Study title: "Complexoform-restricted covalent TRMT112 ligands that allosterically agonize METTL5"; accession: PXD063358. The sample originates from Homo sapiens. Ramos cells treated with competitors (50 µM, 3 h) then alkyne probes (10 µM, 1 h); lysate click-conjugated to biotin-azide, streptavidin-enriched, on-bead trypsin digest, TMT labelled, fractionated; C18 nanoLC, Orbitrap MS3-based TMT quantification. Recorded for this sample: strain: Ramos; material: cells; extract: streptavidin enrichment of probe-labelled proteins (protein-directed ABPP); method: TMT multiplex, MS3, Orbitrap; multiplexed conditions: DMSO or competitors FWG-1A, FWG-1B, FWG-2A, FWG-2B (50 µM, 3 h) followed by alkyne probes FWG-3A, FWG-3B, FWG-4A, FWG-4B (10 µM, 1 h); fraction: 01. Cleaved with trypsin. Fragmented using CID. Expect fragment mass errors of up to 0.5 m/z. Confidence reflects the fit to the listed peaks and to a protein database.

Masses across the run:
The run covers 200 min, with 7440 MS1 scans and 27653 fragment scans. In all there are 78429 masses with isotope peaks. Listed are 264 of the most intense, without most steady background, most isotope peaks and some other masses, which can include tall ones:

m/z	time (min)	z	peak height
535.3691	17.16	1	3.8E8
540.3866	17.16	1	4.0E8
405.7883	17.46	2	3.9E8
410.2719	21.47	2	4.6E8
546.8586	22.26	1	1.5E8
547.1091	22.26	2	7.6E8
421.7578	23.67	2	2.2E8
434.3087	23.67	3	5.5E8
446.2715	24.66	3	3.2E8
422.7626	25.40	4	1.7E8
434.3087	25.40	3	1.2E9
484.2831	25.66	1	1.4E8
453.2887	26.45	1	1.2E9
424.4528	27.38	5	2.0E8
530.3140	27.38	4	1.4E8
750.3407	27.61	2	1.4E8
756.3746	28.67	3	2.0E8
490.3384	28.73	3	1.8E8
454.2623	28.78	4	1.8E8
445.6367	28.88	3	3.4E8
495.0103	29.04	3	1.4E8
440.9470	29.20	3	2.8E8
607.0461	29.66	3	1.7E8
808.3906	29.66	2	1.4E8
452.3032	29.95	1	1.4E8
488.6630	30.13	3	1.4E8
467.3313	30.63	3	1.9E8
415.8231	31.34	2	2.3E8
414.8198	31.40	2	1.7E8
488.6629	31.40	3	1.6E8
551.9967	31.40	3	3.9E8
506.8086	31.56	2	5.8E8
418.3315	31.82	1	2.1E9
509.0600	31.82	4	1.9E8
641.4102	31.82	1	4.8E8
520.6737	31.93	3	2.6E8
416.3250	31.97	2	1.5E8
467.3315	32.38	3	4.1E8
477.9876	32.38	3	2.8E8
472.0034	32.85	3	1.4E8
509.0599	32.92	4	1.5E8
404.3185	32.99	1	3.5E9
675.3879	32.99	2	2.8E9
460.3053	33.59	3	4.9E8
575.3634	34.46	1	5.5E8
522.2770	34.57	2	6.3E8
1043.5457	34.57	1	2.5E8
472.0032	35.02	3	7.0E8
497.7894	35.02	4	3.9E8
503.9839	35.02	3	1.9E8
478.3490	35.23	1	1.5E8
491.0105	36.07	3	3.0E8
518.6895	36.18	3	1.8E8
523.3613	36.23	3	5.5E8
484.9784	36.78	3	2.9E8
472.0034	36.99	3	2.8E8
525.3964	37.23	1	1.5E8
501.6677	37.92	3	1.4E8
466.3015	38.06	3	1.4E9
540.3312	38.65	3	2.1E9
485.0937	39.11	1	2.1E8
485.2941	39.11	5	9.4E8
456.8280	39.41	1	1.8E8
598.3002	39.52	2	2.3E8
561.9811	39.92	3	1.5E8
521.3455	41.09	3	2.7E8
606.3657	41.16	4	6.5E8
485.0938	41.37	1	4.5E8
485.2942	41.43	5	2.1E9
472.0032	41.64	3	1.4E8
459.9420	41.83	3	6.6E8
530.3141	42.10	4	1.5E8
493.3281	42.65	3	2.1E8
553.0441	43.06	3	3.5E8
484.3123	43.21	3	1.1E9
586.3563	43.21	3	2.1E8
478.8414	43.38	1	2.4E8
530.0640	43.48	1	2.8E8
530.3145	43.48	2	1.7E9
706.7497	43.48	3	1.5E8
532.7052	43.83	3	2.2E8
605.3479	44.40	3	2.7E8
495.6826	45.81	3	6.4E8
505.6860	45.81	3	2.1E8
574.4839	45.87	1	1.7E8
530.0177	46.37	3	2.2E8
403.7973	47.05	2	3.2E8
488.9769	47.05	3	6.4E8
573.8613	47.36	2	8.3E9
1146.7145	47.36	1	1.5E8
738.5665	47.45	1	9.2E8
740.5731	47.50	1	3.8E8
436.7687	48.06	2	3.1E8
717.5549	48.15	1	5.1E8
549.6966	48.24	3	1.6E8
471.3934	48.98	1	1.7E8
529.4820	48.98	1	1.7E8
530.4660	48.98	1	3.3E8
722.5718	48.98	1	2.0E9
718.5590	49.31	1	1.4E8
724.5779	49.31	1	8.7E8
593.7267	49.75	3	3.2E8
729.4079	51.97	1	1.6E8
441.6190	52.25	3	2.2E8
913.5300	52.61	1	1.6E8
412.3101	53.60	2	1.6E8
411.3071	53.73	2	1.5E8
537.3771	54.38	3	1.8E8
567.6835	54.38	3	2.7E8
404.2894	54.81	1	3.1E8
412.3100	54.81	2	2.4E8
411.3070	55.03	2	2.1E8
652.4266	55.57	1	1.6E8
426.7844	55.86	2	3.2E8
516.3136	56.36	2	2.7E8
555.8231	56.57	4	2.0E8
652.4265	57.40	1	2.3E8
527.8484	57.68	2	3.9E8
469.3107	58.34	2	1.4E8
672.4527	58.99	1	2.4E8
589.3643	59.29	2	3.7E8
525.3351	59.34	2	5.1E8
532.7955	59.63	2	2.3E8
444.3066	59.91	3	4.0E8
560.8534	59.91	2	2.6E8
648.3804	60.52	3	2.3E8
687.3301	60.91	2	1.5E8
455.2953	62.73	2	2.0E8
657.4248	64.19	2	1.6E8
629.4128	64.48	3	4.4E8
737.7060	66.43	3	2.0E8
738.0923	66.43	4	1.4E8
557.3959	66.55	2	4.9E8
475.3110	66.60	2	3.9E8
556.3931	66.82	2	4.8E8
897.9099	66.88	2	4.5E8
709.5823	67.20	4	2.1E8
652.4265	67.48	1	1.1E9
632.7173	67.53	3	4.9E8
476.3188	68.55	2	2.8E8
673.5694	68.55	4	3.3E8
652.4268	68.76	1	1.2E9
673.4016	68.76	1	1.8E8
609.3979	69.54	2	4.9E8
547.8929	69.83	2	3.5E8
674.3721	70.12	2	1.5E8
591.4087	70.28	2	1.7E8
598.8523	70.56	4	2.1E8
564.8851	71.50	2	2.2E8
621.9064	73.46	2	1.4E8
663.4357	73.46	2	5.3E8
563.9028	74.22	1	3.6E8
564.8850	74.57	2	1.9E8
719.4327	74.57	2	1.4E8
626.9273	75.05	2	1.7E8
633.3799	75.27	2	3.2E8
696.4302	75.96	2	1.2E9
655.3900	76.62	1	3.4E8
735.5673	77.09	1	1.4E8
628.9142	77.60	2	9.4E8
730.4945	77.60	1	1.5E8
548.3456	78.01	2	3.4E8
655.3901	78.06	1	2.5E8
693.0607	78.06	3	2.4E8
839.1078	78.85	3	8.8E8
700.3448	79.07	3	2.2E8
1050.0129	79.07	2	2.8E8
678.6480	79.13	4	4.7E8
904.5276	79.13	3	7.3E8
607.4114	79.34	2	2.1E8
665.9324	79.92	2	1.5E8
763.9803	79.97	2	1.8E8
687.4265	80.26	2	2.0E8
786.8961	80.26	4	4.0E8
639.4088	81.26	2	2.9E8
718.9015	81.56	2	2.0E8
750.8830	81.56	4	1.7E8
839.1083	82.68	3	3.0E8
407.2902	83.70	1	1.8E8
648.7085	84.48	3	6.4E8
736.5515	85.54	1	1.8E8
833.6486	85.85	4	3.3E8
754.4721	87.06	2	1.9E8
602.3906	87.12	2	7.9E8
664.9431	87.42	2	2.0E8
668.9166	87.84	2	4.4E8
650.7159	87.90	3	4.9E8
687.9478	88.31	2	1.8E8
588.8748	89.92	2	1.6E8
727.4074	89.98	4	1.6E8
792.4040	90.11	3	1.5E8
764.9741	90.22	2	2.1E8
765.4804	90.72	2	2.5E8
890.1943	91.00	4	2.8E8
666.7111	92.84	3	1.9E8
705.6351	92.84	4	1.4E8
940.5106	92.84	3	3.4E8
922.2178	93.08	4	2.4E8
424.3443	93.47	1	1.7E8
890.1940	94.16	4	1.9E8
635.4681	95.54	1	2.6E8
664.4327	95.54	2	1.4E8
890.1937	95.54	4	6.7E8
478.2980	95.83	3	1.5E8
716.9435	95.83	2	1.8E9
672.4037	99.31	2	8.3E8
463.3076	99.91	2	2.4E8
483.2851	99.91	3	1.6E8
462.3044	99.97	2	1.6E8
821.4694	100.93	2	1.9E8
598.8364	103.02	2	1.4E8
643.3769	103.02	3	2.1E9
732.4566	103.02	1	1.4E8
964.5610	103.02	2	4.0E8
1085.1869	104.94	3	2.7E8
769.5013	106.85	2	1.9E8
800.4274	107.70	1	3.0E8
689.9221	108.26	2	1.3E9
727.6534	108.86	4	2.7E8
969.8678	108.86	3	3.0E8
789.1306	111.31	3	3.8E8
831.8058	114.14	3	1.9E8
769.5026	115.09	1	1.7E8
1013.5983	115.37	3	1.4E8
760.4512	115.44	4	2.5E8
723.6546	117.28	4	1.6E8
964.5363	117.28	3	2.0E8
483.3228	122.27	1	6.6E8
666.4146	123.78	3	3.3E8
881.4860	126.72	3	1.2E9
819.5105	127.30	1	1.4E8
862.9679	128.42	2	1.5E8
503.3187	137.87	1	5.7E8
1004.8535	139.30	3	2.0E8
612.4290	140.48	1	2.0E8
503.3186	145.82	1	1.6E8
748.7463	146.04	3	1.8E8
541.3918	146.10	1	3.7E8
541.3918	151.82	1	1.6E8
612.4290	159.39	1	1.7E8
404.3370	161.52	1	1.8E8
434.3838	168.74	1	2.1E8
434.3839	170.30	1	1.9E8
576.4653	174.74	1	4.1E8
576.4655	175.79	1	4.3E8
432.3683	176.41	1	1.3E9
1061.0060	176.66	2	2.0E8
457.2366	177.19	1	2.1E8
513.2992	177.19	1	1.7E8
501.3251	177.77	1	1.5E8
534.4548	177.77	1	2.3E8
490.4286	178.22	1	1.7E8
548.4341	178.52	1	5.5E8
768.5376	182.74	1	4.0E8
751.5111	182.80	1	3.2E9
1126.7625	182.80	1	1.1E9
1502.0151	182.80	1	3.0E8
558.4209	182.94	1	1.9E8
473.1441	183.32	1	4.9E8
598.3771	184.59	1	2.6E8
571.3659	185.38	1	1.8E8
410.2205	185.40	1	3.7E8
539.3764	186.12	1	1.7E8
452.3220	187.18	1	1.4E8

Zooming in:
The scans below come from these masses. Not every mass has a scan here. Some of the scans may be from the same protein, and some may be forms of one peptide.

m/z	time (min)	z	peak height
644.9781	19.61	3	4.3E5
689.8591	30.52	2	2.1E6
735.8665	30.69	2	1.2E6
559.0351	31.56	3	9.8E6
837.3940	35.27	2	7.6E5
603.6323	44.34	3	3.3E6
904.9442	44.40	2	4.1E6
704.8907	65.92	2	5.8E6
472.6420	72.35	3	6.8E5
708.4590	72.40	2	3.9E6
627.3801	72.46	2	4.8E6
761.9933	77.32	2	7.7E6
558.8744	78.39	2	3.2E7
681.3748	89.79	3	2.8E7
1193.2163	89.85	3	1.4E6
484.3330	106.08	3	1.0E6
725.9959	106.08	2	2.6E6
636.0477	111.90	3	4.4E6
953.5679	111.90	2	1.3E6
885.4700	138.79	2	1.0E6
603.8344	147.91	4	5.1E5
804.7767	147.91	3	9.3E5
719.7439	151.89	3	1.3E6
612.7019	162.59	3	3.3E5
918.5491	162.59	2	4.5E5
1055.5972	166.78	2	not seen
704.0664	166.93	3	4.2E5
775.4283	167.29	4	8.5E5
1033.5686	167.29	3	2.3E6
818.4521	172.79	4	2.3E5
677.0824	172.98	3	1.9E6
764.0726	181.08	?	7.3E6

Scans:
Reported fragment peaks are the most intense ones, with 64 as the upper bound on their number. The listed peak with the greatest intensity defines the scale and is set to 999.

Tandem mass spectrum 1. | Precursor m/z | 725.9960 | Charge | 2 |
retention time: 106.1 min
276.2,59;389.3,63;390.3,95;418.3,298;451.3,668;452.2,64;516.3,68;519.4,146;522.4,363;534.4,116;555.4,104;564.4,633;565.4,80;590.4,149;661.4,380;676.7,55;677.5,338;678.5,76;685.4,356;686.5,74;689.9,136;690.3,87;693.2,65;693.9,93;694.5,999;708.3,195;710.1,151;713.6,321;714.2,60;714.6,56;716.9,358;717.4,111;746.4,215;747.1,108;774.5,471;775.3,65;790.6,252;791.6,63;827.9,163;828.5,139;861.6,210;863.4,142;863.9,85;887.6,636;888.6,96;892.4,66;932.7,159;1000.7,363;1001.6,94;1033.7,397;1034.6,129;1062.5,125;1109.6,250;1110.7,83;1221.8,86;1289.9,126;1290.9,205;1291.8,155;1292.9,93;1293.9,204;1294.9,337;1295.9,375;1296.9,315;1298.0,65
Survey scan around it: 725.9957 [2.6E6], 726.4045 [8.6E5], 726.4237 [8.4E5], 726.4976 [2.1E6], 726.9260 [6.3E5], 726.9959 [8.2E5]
Leading candidate: [TMTpro]-LTAALILK[TMTpro], 99%
Fragment matches:
y1+	451.3
y2+	564.4
y3+	677.5
y4+	790.6
y5+	861.6
y6+	932.7
y7+	1033.7
b1+	418.3
b2+	519.4
b3+	590.4
b4+	661.4
b5+	774.5
b6+	887.6
b7+	1000.7
a1+	390.3
precursor-H2O++	716.9
y1+ 13C	452.2
y2+ 13C	565.4
y3+ 13C	678.5
y4+ 13C	791.6
b6+ 13C	888.6
b7+ 13C	1001.6
y7+ 13C	1034.6

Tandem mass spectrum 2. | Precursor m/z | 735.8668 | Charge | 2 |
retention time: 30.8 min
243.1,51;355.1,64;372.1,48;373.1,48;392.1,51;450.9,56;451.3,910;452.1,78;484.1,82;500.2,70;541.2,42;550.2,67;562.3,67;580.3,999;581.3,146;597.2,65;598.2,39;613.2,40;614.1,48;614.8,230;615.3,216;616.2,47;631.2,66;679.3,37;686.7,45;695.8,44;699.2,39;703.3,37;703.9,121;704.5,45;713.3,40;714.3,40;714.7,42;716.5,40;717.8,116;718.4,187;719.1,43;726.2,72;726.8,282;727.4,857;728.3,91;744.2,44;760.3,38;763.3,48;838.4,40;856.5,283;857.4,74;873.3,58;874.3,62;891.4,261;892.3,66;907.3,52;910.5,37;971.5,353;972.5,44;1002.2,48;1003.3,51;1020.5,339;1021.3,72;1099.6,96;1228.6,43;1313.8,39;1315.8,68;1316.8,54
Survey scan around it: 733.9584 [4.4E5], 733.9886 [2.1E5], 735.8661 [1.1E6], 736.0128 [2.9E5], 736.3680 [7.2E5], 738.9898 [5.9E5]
Leading candidate: LEEQDEFEK[TMTpro], 99%
Fragment matches:
y1+	451.3
y2+	580.3
y3+	727.4
y4+	856.5
y5+	971.5
y6+	1099.6
y7+	1228.6
y7++	614.8
y8++	679.3
b2+	243.1
b3+	372.1
b4+	500.2
b5+	615.3
b6+	744.2
b7+	891.4
b8+	1020.5
y2-H2O+	562.3
y4-H2O+	838.4
b5-H2O+	597.2
b6-H2O+	726.2
b7-H2O+	873.3
b7-NH3+	874.3
b8-NH3+	1003.3
precursor-H2O++	726.8
y2+ 13C	581.3
b5+ 13C	616.2
y3+ 13C	728.3
y4+ 13C	857.4
b7+ 13C	892.3
y5+ 13C	972.5
b8+ 13C	1021.3

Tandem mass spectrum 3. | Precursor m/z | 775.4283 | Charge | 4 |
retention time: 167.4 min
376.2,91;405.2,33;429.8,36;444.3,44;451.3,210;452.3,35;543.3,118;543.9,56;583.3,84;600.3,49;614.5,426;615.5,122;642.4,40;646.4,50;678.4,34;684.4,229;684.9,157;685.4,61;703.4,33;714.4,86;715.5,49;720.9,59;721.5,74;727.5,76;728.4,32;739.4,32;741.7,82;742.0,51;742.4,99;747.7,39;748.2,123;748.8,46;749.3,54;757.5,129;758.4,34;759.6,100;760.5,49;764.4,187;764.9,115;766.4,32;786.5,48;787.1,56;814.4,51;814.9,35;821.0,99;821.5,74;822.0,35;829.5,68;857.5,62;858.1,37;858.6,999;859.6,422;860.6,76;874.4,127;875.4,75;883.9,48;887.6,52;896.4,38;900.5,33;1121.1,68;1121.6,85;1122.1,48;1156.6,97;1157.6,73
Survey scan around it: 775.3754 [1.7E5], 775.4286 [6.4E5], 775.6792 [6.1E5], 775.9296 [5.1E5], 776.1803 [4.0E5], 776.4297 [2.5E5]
Leading candidate: [TMTpro]-ILDIVPPTFSALC[Carbamidomethyl]PANPTC[Carbamidomethyl]IYK[TMTpro], 99%
Fragment matches:
y1+	451.3
y2+	614.5
y3+	727.5
y4+	887.6
y6++	543.3
y9++	684.4
y10++	764.4
y11++	821.0
y17++	1121.1
b4+	759.6
b5+	858.6
b12++	786.5
y1+ 13C	452.3
y2+ 13C	615.5
y3+ 13C	728.4
b4+ 13C	760.5
b5+ 13C	859.6

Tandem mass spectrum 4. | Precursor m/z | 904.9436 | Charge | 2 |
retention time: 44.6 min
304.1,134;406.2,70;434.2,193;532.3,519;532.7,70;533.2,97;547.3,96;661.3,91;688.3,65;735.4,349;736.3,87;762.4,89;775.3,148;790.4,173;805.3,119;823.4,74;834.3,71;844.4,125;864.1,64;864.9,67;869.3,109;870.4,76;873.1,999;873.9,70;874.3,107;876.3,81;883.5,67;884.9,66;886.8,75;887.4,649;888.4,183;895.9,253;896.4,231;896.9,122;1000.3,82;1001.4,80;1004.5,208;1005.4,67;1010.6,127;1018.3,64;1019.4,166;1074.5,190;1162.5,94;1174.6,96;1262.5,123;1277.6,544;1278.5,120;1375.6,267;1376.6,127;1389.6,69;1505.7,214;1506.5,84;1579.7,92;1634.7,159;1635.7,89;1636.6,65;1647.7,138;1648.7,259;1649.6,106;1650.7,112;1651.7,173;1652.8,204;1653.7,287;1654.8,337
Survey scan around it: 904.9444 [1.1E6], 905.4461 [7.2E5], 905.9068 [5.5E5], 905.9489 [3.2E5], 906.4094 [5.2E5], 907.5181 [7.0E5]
Leading candidate: [TMTpro]-ELNEDVSADVEER, 99%
Fragment matches:
y2+	304.1
y4+	532.3
y7+	805.3
y9+	1019.4
y11+	1262.5
y12+	1375.6
y12++	688.3
b1+	434.2
b2+	547.3
b3+	661.3
b4+	790.4
b6+	1004.5
b8+	1162.5
b9+	1277.6
b11+	1505.7
b12+	1634.7
b5-H2O+	887.4
b7-NH3+	1074.5
a1+	406.2
a4+	762.4
precursor-H2O++	895.9
b6+ 13C	1005.4
b9+ 13C	1278.5
b11+ 13C	1506.5
b12+ 13C	1635.7

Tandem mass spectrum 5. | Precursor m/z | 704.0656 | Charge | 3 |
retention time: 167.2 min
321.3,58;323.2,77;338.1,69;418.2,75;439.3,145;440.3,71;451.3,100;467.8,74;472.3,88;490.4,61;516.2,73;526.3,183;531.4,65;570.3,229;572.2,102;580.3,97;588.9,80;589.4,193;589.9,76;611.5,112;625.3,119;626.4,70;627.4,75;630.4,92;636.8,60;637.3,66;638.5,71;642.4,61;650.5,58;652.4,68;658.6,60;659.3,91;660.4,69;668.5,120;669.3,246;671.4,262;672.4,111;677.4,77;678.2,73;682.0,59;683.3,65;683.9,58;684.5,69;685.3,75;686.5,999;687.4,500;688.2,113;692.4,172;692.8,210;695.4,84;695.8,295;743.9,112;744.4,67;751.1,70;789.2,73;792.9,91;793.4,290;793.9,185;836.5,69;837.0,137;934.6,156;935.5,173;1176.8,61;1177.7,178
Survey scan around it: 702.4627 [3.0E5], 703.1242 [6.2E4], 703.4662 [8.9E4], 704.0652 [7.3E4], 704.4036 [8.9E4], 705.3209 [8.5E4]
Leading candidate: [TMTpro]-WSSVAVPLDLLVSTYR, 90%
Fragment matches:
y2+	338.1
y3+	439.3
y4+	526.3
y5+	625.3
y10+	1176.8
y10++	588.9
y11++	638.5
b6+	934.6
b9++	630.4
b10++	686.5
b12++	793.4
b13++	837.0
a3+	637.3

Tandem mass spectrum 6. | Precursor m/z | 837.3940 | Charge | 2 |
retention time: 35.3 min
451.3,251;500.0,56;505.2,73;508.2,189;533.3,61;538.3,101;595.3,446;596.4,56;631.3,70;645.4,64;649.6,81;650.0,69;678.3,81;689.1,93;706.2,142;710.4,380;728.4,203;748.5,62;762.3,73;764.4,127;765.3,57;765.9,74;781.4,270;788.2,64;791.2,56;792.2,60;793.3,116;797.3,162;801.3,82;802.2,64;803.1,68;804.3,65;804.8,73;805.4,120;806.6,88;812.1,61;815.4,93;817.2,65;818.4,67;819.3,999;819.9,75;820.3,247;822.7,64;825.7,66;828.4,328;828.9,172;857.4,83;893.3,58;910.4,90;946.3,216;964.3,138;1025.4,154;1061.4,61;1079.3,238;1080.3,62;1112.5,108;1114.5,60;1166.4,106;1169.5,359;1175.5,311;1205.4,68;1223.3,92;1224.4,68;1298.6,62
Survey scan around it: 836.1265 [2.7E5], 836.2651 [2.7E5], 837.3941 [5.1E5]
Leading candidate: FDIEGSDEADGSK[TMTpro], 99%
Fragment matches:
y1+	451.3
y2+	538.3
y3+	595.3
y4+	710.4
y5+	781.4
y6+	910.4
y7+	1025.4
y8+	1112.5
y9+	1169.5
y10+	1298.6
y11++	706.2
b4+	505.2
b8+	893.3
b9+	964.3
b10+	1079.3
b12+	1223.3
b6-H2O+	631.3
b9-H2O+	946.3
b10-H2O+	1061.4
b12-H2O+	1205.4
y5-NH3+ or b7+	764.4
precursor-H2O++	828.4
y3+ 13C	596.4
b10+ 13C	1080.3
b12+ 13C	1224.4

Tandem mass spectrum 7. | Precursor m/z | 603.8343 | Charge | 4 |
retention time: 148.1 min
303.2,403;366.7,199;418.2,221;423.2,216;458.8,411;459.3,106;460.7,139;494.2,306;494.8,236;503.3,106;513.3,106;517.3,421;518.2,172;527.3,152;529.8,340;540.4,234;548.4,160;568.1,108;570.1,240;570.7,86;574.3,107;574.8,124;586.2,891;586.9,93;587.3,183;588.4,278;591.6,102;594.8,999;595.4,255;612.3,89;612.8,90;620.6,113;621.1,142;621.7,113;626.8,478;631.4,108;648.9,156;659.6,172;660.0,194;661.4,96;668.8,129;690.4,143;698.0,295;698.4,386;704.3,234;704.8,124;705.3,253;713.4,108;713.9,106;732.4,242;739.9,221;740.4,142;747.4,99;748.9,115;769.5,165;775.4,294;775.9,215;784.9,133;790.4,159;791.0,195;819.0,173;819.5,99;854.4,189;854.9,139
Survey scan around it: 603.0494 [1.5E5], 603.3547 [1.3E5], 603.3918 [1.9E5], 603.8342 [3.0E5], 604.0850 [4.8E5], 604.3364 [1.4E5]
Leading candidate: [TMTpro]-GAVEALAAALAHISGATSVDQR, 99%
Fragment matches:
y2+	303.2
y3+	418.2
y4+	517.3
y6+	705.3
y11++	586.2
y14++	713.4
y15++	748.9
b4+	661.4
b5+	732.4
b7++	458.8
b9++	529.8
b12++	690.4
b14++	790.4
b15++	819.0
b16++	854.4
y4+ 13C	518.2

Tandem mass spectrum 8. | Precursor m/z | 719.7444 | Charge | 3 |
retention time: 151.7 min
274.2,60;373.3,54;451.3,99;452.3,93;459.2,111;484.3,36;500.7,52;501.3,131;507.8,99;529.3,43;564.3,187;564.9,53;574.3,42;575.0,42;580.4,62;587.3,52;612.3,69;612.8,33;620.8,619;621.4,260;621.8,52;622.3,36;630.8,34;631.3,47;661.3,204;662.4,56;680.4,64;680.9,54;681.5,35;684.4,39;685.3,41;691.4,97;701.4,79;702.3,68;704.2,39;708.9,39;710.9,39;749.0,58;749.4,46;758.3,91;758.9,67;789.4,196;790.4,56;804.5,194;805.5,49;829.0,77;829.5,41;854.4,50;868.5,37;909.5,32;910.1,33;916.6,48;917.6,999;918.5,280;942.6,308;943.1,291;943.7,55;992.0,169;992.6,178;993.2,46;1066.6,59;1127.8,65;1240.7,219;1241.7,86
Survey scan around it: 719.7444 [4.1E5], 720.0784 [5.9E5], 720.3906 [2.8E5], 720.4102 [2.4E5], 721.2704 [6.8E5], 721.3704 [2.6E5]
Leading candidate: [TMTpro]-WAELLPLLQQC[Carbamidomethyl]QVVR, 99%
Fragment matches:
y2+	274.2
y3+	373.3
y4+	501.3
y5+	661.3
y6+	789.4
y7++	459.2
y10+	1240.7
b3+	691.4
b4+	804.5
b7+	1127.8
b7++	564.3
b10++	749.0
b11++	829.0
b13++	942.6
b14++	992.0
y4-NH3+	484.3
y10++ or b8++	620.8
b5+ or y7+	917.6
y5+ 13C	662.4
y6+ 13C	790.4
b4+ 13C	805.5
y10+ 13C	1241.7

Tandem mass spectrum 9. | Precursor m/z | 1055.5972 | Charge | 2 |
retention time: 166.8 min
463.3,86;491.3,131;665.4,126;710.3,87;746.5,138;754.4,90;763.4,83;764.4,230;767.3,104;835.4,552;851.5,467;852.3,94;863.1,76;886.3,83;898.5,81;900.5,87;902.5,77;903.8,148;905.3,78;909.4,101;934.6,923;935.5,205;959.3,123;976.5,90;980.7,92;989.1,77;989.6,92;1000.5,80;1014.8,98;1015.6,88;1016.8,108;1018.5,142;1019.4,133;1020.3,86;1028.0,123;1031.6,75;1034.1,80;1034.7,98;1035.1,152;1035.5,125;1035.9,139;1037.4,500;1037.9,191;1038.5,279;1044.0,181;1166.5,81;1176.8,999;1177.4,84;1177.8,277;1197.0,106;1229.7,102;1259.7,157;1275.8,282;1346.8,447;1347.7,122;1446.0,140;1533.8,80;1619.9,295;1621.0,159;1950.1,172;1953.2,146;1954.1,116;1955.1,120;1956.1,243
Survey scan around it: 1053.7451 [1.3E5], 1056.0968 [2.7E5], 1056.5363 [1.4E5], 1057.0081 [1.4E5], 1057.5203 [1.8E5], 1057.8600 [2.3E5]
Leading candidate: [TMTpro]-WSSVAVPLDLLVSTYR, 99%
Fragment matches:
y7+	851.5
y10+	1176.8
y11+	1275.8
y12+	1346.8
y13+	1446.0
y15+	1619.9
b1+	491.3
b3+	665.4
b4+	764.4
b5+	835.4
b6+	934.6
b7+	1031.6
b9+	1259.7
b4-H2O+	746.5
a1+	463.3
y7+ 13C	852.3
b6+ 13C	935.5
y12+ 13C	1347.7
y15+ 13C	1621.0

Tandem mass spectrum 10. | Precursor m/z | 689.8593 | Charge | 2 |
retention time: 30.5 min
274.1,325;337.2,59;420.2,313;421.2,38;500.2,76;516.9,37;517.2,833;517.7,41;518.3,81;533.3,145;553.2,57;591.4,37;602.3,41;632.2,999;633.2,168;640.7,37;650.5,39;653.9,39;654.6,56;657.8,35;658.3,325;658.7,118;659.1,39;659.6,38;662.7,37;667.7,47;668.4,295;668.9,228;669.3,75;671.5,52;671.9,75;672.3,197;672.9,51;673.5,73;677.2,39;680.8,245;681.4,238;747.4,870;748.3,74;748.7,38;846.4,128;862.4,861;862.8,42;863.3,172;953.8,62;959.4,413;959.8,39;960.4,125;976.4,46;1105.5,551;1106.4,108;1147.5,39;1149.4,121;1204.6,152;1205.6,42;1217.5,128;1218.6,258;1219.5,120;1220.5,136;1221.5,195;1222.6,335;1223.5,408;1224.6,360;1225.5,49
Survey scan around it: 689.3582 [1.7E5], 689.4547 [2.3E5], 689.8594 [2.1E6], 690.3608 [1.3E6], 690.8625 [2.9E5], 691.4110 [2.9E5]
Leading candidate: [TMTpro]-DIVDDNEVR, 99%
Fragment matches:
y2+	274.1
y4+	517.2
y5+	632.2
y7+	846.4
y8+	959.4
b1+	420.2
b2+	533.3
b5+	862.4
b6+	976.4
b7+	1105.5
b8+	1204.6
y4-NH3+	500.2
y6+ or b4+	747.4
precursor-H2O++	680.8
b1+ 13C	421.2
y5+ 13C	633.2
b7+ 13C	1106.4
b8+ 13C	1205.6

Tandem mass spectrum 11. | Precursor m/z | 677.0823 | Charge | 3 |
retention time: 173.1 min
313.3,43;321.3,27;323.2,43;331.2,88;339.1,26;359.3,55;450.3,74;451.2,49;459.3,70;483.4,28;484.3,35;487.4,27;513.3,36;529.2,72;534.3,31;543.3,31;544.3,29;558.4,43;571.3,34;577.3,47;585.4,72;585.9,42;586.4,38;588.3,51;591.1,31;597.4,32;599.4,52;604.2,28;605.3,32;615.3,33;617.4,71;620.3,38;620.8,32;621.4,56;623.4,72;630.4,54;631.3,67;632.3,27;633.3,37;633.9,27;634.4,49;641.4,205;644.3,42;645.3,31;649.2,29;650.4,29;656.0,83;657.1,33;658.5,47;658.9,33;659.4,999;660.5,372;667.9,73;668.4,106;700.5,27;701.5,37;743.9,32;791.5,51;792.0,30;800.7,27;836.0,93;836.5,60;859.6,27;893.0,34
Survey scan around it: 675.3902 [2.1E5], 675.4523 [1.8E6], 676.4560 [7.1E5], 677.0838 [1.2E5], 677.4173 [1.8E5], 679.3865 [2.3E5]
Leading candidate: [TMTpro]-AVLAGDLILSAASIALAR, 99%
Fragment matches:
y3+	359.3
y6+	630.4
y7+	701.5
y9+	859.6
b3+	588.3
b4+	659.4
b15++	836.0
b4-H2O+	641.4
b11-H2O++	656.0
b4+ 13C	660.5

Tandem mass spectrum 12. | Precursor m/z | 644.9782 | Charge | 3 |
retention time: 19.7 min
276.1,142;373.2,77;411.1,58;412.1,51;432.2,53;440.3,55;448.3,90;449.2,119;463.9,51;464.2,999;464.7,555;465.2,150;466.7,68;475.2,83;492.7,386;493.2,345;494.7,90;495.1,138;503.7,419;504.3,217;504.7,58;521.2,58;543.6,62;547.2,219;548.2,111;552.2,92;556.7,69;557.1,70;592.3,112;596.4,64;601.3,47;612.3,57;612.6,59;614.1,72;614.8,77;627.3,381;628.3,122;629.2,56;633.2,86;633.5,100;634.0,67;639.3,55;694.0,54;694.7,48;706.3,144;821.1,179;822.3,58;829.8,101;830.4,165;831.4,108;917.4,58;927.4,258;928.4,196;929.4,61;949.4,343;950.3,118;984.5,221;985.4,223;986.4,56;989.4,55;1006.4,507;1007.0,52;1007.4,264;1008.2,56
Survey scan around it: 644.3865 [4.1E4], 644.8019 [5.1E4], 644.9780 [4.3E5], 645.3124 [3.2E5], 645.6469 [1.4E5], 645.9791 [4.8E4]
Leading candidate: [TMTpro]-SEANDQGPPGEDGVTR, 99%
Fragment matches:
y2+	276.1
y4+	432.2
y5+	547.2
y8+	830.4
y9+	927.4
y9++	464.2
y10+	984.5
y10++	492.7
y11++	556.7
y12++	614.1
b2+	521.2
b3+	592.3
b4+	706.3
b6+	949.4
b6++	475.2
b7+	1006.4
b7++	503.7
b8++	552.2
b14++	829.8
b7-NH3+	989.4
y8+ 13C	831.4
y9+ 13C	928.4
b6+ 13C	950.3

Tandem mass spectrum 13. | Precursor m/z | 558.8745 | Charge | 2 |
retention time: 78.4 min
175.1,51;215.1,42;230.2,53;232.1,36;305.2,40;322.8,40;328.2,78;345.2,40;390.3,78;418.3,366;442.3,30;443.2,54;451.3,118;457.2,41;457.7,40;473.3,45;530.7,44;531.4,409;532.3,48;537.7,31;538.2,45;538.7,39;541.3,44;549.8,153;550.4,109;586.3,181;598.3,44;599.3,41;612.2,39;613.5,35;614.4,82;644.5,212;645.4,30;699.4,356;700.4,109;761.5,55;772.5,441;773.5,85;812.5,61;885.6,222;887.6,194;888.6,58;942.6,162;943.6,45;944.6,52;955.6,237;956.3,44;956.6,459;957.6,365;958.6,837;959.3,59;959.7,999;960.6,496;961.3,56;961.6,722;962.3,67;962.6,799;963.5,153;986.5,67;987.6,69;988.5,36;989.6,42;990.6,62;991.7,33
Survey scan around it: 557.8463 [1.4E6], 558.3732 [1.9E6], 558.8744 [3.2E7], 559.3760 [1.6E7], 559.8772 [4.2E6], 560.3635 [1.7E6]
Leading candidate: [TMTpro]-LILQIGR, 99%
Fragment matches:
y1+	175.1
y2+	232.1
y3+	345.2
y4+	473.3
y5+	586.3
y6+	699.4
b1+	418.3
b2+	531.4
b3+	644.5
b4+	772.5
b5+	885.6
b6+	942.6
y2-NH3+	215.1
y3-NH3+	328.2
a1+	390.3
precursor-H2O++	549.8
b2+ 13C	532.3
b3+ 13C	645.4
y6+ 13C	700.4
b4+ 13C	773.5
b6+ 13C	943.6

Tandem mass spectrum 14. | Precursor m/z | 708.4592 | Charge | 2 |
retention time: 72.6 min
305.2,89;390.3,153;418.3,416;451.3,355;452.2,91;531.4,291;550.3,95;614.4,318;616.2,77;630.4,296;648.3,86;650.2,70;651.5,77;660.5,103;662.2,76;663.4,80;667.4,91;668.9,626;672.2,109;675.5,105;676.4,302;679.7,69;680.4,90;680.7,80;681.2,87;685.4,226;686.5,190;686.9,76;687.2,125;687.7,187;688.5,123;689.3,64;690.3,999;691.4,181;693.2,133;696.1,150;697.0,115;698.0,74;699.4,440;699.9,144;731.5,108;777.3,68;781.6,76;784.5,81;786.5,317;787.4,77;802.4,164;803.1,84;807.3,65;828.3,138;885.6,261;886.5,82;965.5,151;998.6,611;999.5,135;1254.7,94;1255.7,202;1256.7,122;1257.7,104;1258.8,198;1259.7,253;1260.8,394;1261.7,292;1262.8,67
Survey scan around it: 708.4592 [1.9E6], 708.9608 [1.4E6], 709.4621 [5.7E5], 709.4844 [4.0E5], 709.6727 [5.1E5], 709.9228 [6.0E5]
Leading candidate: [TMTpro]-IIVTAYK[TMTpro], 99%
Fragment matches:
y1+	451.3
y2+	614.4
y3+	685.4
y4+	786.5
y5+	885.6
y6+	998.6
b1+	418.3
b2+	531.4
b3+	630.4
b4+	731.5
b5+	802.4
b6+	965.5
y3-H2O+	667.4
b5-H2O+	784.5
a1+	390.3
precursor-H2O++	699.4
y1+ 13C	452.2
y4+ 13C	787.4
y5+ 13C	886.5
y6+ 13C	999.5

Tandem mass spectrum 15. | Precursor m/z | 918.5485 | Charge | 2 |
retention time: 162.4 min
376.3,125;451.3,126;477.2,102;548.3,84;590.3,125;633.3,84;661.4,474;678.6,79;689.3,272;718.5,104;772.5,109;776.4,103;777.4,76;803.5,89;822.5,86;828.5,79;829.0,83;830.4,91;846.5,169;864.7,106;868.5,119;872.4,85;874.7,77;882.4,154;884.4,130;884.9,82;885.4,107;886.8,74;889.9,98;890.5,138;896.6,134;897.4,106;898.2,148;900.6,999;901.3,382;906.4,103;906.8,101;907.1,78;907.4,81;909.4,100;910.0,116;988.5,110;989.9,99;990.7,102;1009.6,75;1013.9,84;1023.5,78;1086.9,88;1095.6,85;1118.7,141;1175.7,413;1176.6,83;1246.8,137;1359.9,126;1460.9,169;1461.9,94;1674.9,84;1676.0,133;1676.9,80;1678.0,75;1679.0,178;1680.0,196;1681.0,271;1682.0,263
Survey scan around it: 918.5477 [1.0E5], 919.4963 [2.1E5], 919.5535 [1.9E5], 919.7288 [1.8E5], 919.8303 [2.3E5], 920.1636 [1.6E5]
Leading candidate: [TMTpro]-ATIQQTLDILFLR, 99%
Fragment matches:
y4+	548.3
y5+	661.4
y6+	776.4
y8+	990.7
y9+	1118.7
y10+	1246.8
y11+	1359.9
y12+	1460.9
b1+	376.3
b3+	590.3
b4+	718.5
b5+	846.5
b8+	1175.7
b5-H2O+	828.5
precursor-H2O++	909.4
b8+ 13C	1176.6
y12+ 13C	1461.9

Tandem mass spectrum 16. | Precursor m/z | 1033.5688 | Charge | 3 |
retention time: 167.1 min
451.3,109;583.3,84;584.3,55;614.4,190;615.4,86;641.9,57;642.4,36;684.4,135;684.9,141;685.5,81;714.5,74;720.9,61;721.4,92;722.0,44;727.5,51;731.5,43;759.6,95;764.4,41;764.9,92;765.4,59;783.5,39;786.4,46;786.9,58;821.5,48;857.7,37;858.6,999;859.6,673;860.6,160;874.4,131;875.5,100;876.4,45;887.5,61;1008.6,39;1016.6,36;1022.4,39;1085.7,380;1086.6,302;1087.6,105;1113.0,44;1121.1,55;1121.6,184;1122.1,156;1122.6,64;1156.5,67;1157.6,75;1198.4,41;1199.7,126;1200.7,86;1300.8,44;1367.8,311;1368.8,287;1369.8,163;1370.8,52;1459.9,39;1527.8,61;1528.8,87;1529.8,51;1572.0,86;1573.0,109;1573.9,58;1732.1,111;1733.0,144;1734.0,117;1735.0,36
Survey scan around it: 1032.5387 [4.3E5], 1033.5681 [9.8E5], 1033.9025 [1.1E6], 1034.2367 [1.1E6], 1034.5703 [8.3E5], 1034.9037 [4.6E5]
The same neutral mass as scan 3, in a different charge state and at about the same time. The peaks in common include scan 3's b5+, y1+, y2+, y3+, y4+, y9++, y10++ and y17++.
Leading candidate: [TMTpro]-ILDIVPPTFSALC[Carbamidomethyl]PANPTC[Carbamidomethyl]IYK[TMTpro], 99%
Fragment matches:
y1+	451.3
y2+	614.4
y3+	727.5
y4+	887.5
y6+	1085.7
y7+	1199.7
y9+	1367.8
y9++	684.4
y10+	1527.8
y10++	764.4
y17++	1121.1
b4+	759.6
b5+	858.6
b9+	1300.8
b12+	1572.0
b13+	1732.1
b11-H2O++	720.9
b13-H2O++	857.7
y2+ 13C	615.4
b5+ 13C	859.6
y6+ 13C	1086.6
y7+ 13C	1200.7
y9+ 13C	1368.8
b13+ 13C	1733.0

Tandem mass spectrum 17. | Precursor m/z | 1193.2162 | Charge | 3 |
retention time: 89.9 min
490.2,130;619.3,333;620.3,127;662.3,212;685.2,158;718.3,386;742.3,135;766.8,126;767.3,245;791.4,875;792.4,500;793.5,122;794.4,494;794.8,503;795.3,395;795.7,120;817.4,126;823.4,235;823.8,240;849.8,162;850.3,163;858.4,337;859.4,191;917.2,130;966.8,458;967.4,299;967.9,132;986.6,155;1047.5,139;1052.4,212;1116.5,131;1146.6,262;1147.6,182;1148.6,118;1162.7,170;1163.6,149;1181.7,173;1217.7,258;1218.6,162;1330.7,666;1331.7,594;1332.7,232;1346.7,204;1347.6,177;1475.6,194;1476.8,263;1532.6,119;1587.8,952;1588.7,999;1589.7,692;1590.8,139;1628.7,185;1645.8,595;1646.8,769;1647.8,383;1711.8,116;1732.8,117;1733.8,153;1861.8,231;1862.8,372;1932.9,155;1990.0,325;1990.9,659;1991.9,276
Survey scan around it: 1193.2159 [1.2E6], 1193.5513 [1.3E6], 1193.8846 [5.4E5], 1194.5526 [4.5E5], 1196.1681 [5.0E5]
Leading candidate: [TMTpro]-EEVEPEEAEEGISEQPC[Carbamidomethyl]PADTEVVEDSLR via the M+1 peak, 98%
Fragment matches:
y4+	490.2
y5+	619.3
y6+	718.3
y7+	817.4
y9+	1047.5
y10+	1162.7
y12+	1330.7
y14+	1587.8
y14++	794.8
y15++	858.4
y17++	966.8
y20++	1116.5
b3+	662.3
b4+	791.4
b7+	1146.6
b8+	1217.7
b9+	1346.7
b10+	1475.6
b11+	1532.6
b12+	1645.8
b13+	1732.8
b14+	1861.8
b15+	1990.0
b15-H2O++	986.6
y5+ 13C	620.3
b4+ 13C	792.4
b7+ 13C	1147.6
y10+ 13C	1163.6
b8+ 13C	1218.6
y12+ 13C	1331.7
b9+ 13C	1347.6
y14+ 13C	1588.7
b13+ 13C	1733.8

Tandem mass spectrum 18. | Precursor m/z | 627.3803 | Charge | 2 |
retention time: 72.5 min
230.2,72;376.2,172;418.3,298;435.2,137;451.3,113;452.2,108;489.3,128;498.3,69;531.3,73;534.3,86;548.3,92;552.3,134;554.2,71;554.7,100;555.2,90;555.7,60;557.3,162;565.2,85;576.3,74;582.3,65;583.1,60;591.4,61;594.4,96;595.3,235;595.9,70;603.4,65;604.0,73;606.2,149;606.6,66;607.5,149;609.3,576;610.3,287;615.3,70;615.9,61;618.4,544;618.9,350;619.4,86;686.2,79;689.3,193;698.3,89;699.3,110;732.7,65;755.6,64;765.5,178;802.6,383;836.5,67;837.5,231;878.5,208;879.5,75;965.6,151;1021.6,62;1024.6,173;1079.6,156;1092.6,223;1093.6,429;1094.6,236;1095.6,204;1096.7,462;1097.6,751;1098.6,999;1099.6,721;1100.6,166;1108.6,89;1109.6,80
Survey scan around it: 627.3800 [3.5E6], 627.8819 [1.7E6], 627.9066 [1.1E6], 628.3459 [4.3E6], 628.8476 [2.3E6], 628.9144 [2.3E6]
Leading candidate: [TMTpro]-ALSLIYNR, 99%
Fragment matches:
y4+	565.2
y6+	765.5
y7+	878.5
b1+	376.2
b2+	489.3
b3+	576.3
b4+	689.3
b5+	802.6
b6+	965.6
b7+	1079.6
y3-NH3+	435.2
a3+	548.3
precursor-H2O++	618.4
y7+ 13C	879.5

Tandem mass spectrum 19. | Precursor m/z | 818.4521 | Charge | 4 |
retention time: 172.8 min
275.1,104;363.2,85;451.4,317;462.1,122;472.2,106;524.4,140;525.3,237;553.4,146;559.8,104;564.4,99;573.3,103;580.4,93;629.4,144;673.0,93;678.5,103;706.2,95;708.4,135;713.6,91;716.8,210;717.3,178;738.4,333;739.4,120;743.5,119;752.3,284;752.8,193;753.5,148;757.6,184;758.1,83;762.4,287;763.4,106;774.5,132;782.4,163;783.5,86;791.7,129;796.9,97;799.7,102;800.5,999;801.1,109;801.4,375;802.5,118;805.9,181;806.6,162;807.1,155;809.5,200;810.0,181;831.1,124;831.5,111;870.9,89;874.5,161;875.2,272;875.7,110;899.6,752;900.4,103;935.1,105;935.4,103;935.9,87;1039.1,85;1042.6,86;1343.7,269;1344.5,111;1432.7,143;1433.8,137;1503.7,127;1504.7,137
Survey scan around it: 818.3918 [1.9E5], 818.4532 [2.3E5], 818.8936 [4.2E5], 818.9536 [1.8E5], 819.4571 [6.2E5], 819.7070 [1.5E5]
Leading candidate: [TMTpro]-STSQNLDSGTDLSFPWILNVLNLK[TMTpro], 90%
Fragment matches:
y1+	451.4
y2+	564.4
y3+	678.5
y4+	791.7
y10++	757.6
y11++	831.1
y12++	874.5
y15++	1039.1
b3+	580.4
b4+	708.4
b6+	935.4
b12++	762.4
b13++	805.9
y4-NH3+	774.5
b13-H2O++	796.9

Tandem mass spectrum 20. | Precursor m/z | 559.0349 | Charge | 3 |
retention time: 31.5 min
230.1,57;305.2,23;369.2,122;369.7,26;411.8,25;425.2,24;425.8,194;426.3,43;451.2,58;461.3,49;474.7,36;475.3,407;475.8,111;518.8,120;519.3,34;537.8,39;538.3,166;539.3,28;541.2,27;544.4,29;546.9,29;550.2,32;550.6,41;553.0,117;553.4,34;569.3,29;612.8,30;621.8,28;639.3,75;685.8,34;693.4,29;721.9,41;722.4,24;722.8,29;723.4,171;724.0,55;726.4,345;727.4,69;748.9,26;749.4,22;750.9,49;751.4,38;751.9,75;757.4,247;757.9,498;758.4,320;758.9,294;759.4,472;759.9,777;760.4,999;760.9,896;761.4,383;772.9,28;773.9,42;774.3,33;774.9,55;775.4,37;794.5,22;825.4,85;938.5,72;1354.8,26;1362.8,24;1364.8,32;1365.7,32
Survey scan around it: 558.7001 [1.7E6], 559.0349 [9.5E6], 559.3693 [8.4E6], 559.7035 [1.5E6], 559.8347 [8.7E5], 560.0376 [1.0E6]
Leading candidate: [TMTpro]-K[TMTpro]LVSTSK[TMTpro], 99%
Fragment matches:
y1+	451.2
y2+	538.3
y3+	639.3
y4+	726.4
y5+	825.4
y6+	938.5
b1++	369.2
b2++	425.8
b3++	475.3
b4++	518.8
b5++	569.3
b6++	612.8
precursor-H2O+++	553.0
y2+ 13C	539.3
y4+ 13C	727.4

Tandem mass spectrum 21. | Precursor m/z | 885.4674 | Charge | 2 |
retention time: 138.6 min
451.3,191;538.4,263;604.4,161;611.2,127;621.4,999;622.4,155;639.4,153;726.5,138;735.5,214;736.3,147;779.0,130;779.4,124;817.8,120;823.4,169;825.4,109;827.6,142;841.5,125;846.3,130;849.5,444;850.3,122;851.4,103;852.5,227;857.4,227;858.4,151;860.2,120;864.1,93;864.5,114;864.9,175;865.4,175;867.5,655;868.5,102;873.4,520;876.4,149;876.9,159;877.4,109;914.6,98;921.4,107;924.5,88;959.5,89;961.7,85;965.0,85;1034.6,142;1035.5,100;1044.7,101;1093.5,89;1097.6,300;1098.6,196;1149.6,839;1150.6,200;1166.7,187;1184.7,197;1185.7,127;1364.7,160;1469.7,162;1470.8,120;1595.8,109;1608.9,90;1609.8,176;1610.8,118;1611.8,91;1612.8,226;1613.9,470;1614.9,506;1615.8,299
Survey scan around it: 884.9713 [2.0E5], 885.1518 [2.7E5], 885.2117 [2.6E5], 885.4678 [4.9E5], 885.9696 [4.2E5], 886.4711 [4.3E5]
Leading candidate: [TMTpro]-TSNQWLDFWLR, 99%
Fragment matches:
y4+	621.4
y6+	849.5
y9++	639.4
y10+	1364.7
b4+	735.5
b5+	921.4
b6+	1034.6
b7+	1149.6
b10+	1595.8
y4-NH3+	604.4
precursor-H2O++	876.4
y4+ 13C	622.4
b7+ 13C	1150.6

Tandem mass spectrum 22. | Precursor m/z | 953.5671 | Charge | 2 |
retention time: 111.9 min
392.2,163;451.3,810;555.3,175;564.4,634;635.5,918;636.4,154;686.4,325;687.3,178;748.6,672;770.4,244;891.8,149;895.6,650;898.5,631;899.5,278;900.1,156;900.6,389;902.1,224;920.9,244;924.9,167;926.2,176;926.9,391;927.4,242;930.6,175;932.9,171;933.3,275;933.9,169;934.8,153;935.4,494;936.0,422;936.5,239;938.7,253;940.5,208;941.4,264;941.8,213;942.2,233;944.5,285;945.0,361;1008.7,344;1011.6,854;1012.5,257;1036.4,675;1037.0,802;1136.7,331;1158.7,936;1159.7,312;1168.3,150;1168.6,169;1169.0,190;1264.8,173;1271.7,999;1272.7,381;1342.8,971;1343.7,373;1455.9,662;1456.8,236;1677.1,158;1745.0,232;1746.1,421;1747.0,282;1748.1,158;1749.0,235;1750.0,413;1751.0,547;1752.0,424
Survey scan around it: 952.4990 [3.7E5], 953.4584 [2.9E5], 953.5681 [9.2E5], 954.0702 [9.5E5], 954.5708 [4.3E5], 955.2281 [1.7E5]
Leading candidate: [TMTpro]-SYSQQLFLALK[TMTpro], 99%
Fragment matches:
y1+	451.3
y2+	564.4
y3+	635.5
y4+	748.6
y5+	895.6
y6+	1008.7
y7+	1136.7
y8+	1264.8
b1+	392.2
b2+	555.3
b4+	770.4
b5+	898.5
b6+	1011.6
b7+	1158.7
b8+	1271.7
b9+	1342.8
b10+	1455.9
precursor-H2O++	944.5
y3+ 13C	636.4
b5+ 13C	899.5
b6+ 13C	1012.5
b7+ 13C	1159.7
b8+ 13C	1272.7
b9+ 13C	1343.7
b10+ 13C	1456.8

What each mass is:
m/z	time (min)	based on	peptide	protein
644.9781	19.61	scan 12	[TMTpro]-SEANDQGPPGEDGVTR	TMX4
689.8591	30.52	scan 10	[TMTpro]-DIVDDNEVR	ARID2
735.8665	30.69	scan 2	LEEQDEFEK[TMTpro]	SACM1L
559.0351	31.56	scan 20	[TMTpro]-K[TMTpro]LVSTSK[TMTpro]	ALG11
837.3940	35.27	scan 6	FDIEGSDEADGSK[TMTpro]	RB1
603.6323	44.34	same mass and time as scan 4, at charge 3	[TMTpro]-ELNEDVSADVEER	GEMIN5
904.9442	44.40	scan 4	[TMTpro]-ELNEDVSADVEER	GEMIN5
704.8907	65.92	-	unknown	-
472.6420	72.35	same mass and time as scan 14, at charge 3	[TMTpro]-IIVTAYK[TMTpro]	RB1
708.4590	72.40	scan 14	[TMTpro]-IIVTAYK[TMTpro]	RB1
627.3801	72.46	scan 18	[TMTpro]-ALSLIYNR	ALG13
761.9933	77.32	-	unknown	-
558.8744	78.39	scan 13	[TMTpro]-LILQIGR	ALG13
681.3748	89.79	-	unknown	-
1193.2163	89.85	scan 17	[TMTpro]-EEVEPEEAEEGISEQPC[Carbamidomethyl]PADTEVVEDSLR via the M+1 peak	TMX4
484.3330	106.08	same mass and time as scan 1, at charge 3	[TMTpro]-LTAALILK[TMTpro]	ARID2
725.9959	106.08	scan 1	[TMTpro]-LTAALILK[TMTpro]	ARID2
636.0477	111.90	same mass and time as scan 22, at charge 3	[TMTpro]-SYSQQLFLALK[TMTpro]	PRP4K
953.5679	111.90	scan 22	[TMTpro]-SYSQQLFLALK[TMTpro]	PRP4K
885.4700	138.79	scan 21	[TMTpro]-TSNQWLDFWLR	POLG2
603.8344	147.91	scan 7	[TMTpro]-GAVEALAAALAHISGATSVDQR	DDX21
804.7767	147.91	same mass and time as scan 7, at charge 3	[TMTpro]-GAVEALAAALAHISGATSVDQR	DDX21
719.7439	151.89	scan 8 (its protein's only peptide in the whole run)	[TMTpro]-WAELLPLLQQC[Carbamidomethyl]QVVR	RNH1 (rests on one peptide)
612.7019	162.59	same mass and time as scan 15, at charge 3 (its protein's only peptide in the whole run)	[TMTpro]-ATIQQTLDILFLR	WDR25 (rests on one peptide)
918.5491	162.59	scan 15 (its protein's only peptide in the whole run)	[TMTpro]-ATIQQTLDILFLR	WDR25 (rests on one peptide)
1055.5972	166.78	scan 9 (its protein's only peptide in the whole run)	[TMTpro]-WSSVAVPLDLLVSTYR	GAREM1 (rests on one peptide)
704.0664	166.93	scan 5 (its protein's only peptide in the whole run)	[TMTpro]-WSSVAVPLDLLVSTYR	GAREM1 (rests on one peptide)
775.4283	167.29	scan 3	[TMTpro]-ILDIVPPTFSALC[Carbamidomethyl]PANPTC[Carbamidomethyl]IYK[TMTpro]	NCBP1
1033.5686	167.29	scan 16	[TMTpro]-ILDIVPPTFSALC[Carbamidomethyl]PANPTC[Carbamidomethyl]IYK[TMTpro]	NCBP1
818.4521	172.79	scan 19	[TMTpro]-STSQNLDSGTDLSFPWILNVLNLK[TMTpro]	RB1
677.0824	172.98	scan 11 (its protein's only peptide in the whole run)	[TMTpro]-AVLAGDLILSAASIALAR	PDSS1 (rests on one peptide)
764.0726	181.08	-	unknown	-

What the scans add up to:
- Scans 1 and 10: 2 peptides of AT-rich interactive domain-containing protein 2 (ARID2, Q68CP9). These scans cover residues 239-247 and 1770-1777 of its 1835 residues.
- Scans 6, 14 and 19: 3 peptides of Retinoblastoma-associated protein (RB1, P06400). These scans cover residues 501-524, 723-729 and 877-889 of its 928 residues.
- Scans 12 and 17: 2 peptides of Thioredoxin-related transmembrane protein 4 (TMX4, Q9H1E5). These scans cover residues 294-338 of its 349 residues.
- Scans 13 and 18: 2 peptides of UDP-N-acetylglucosamine transferase subunit ALG13 (ALG13, Q9NP73). These scans cover residues 37-43 and 305-312 of its 1137 residues.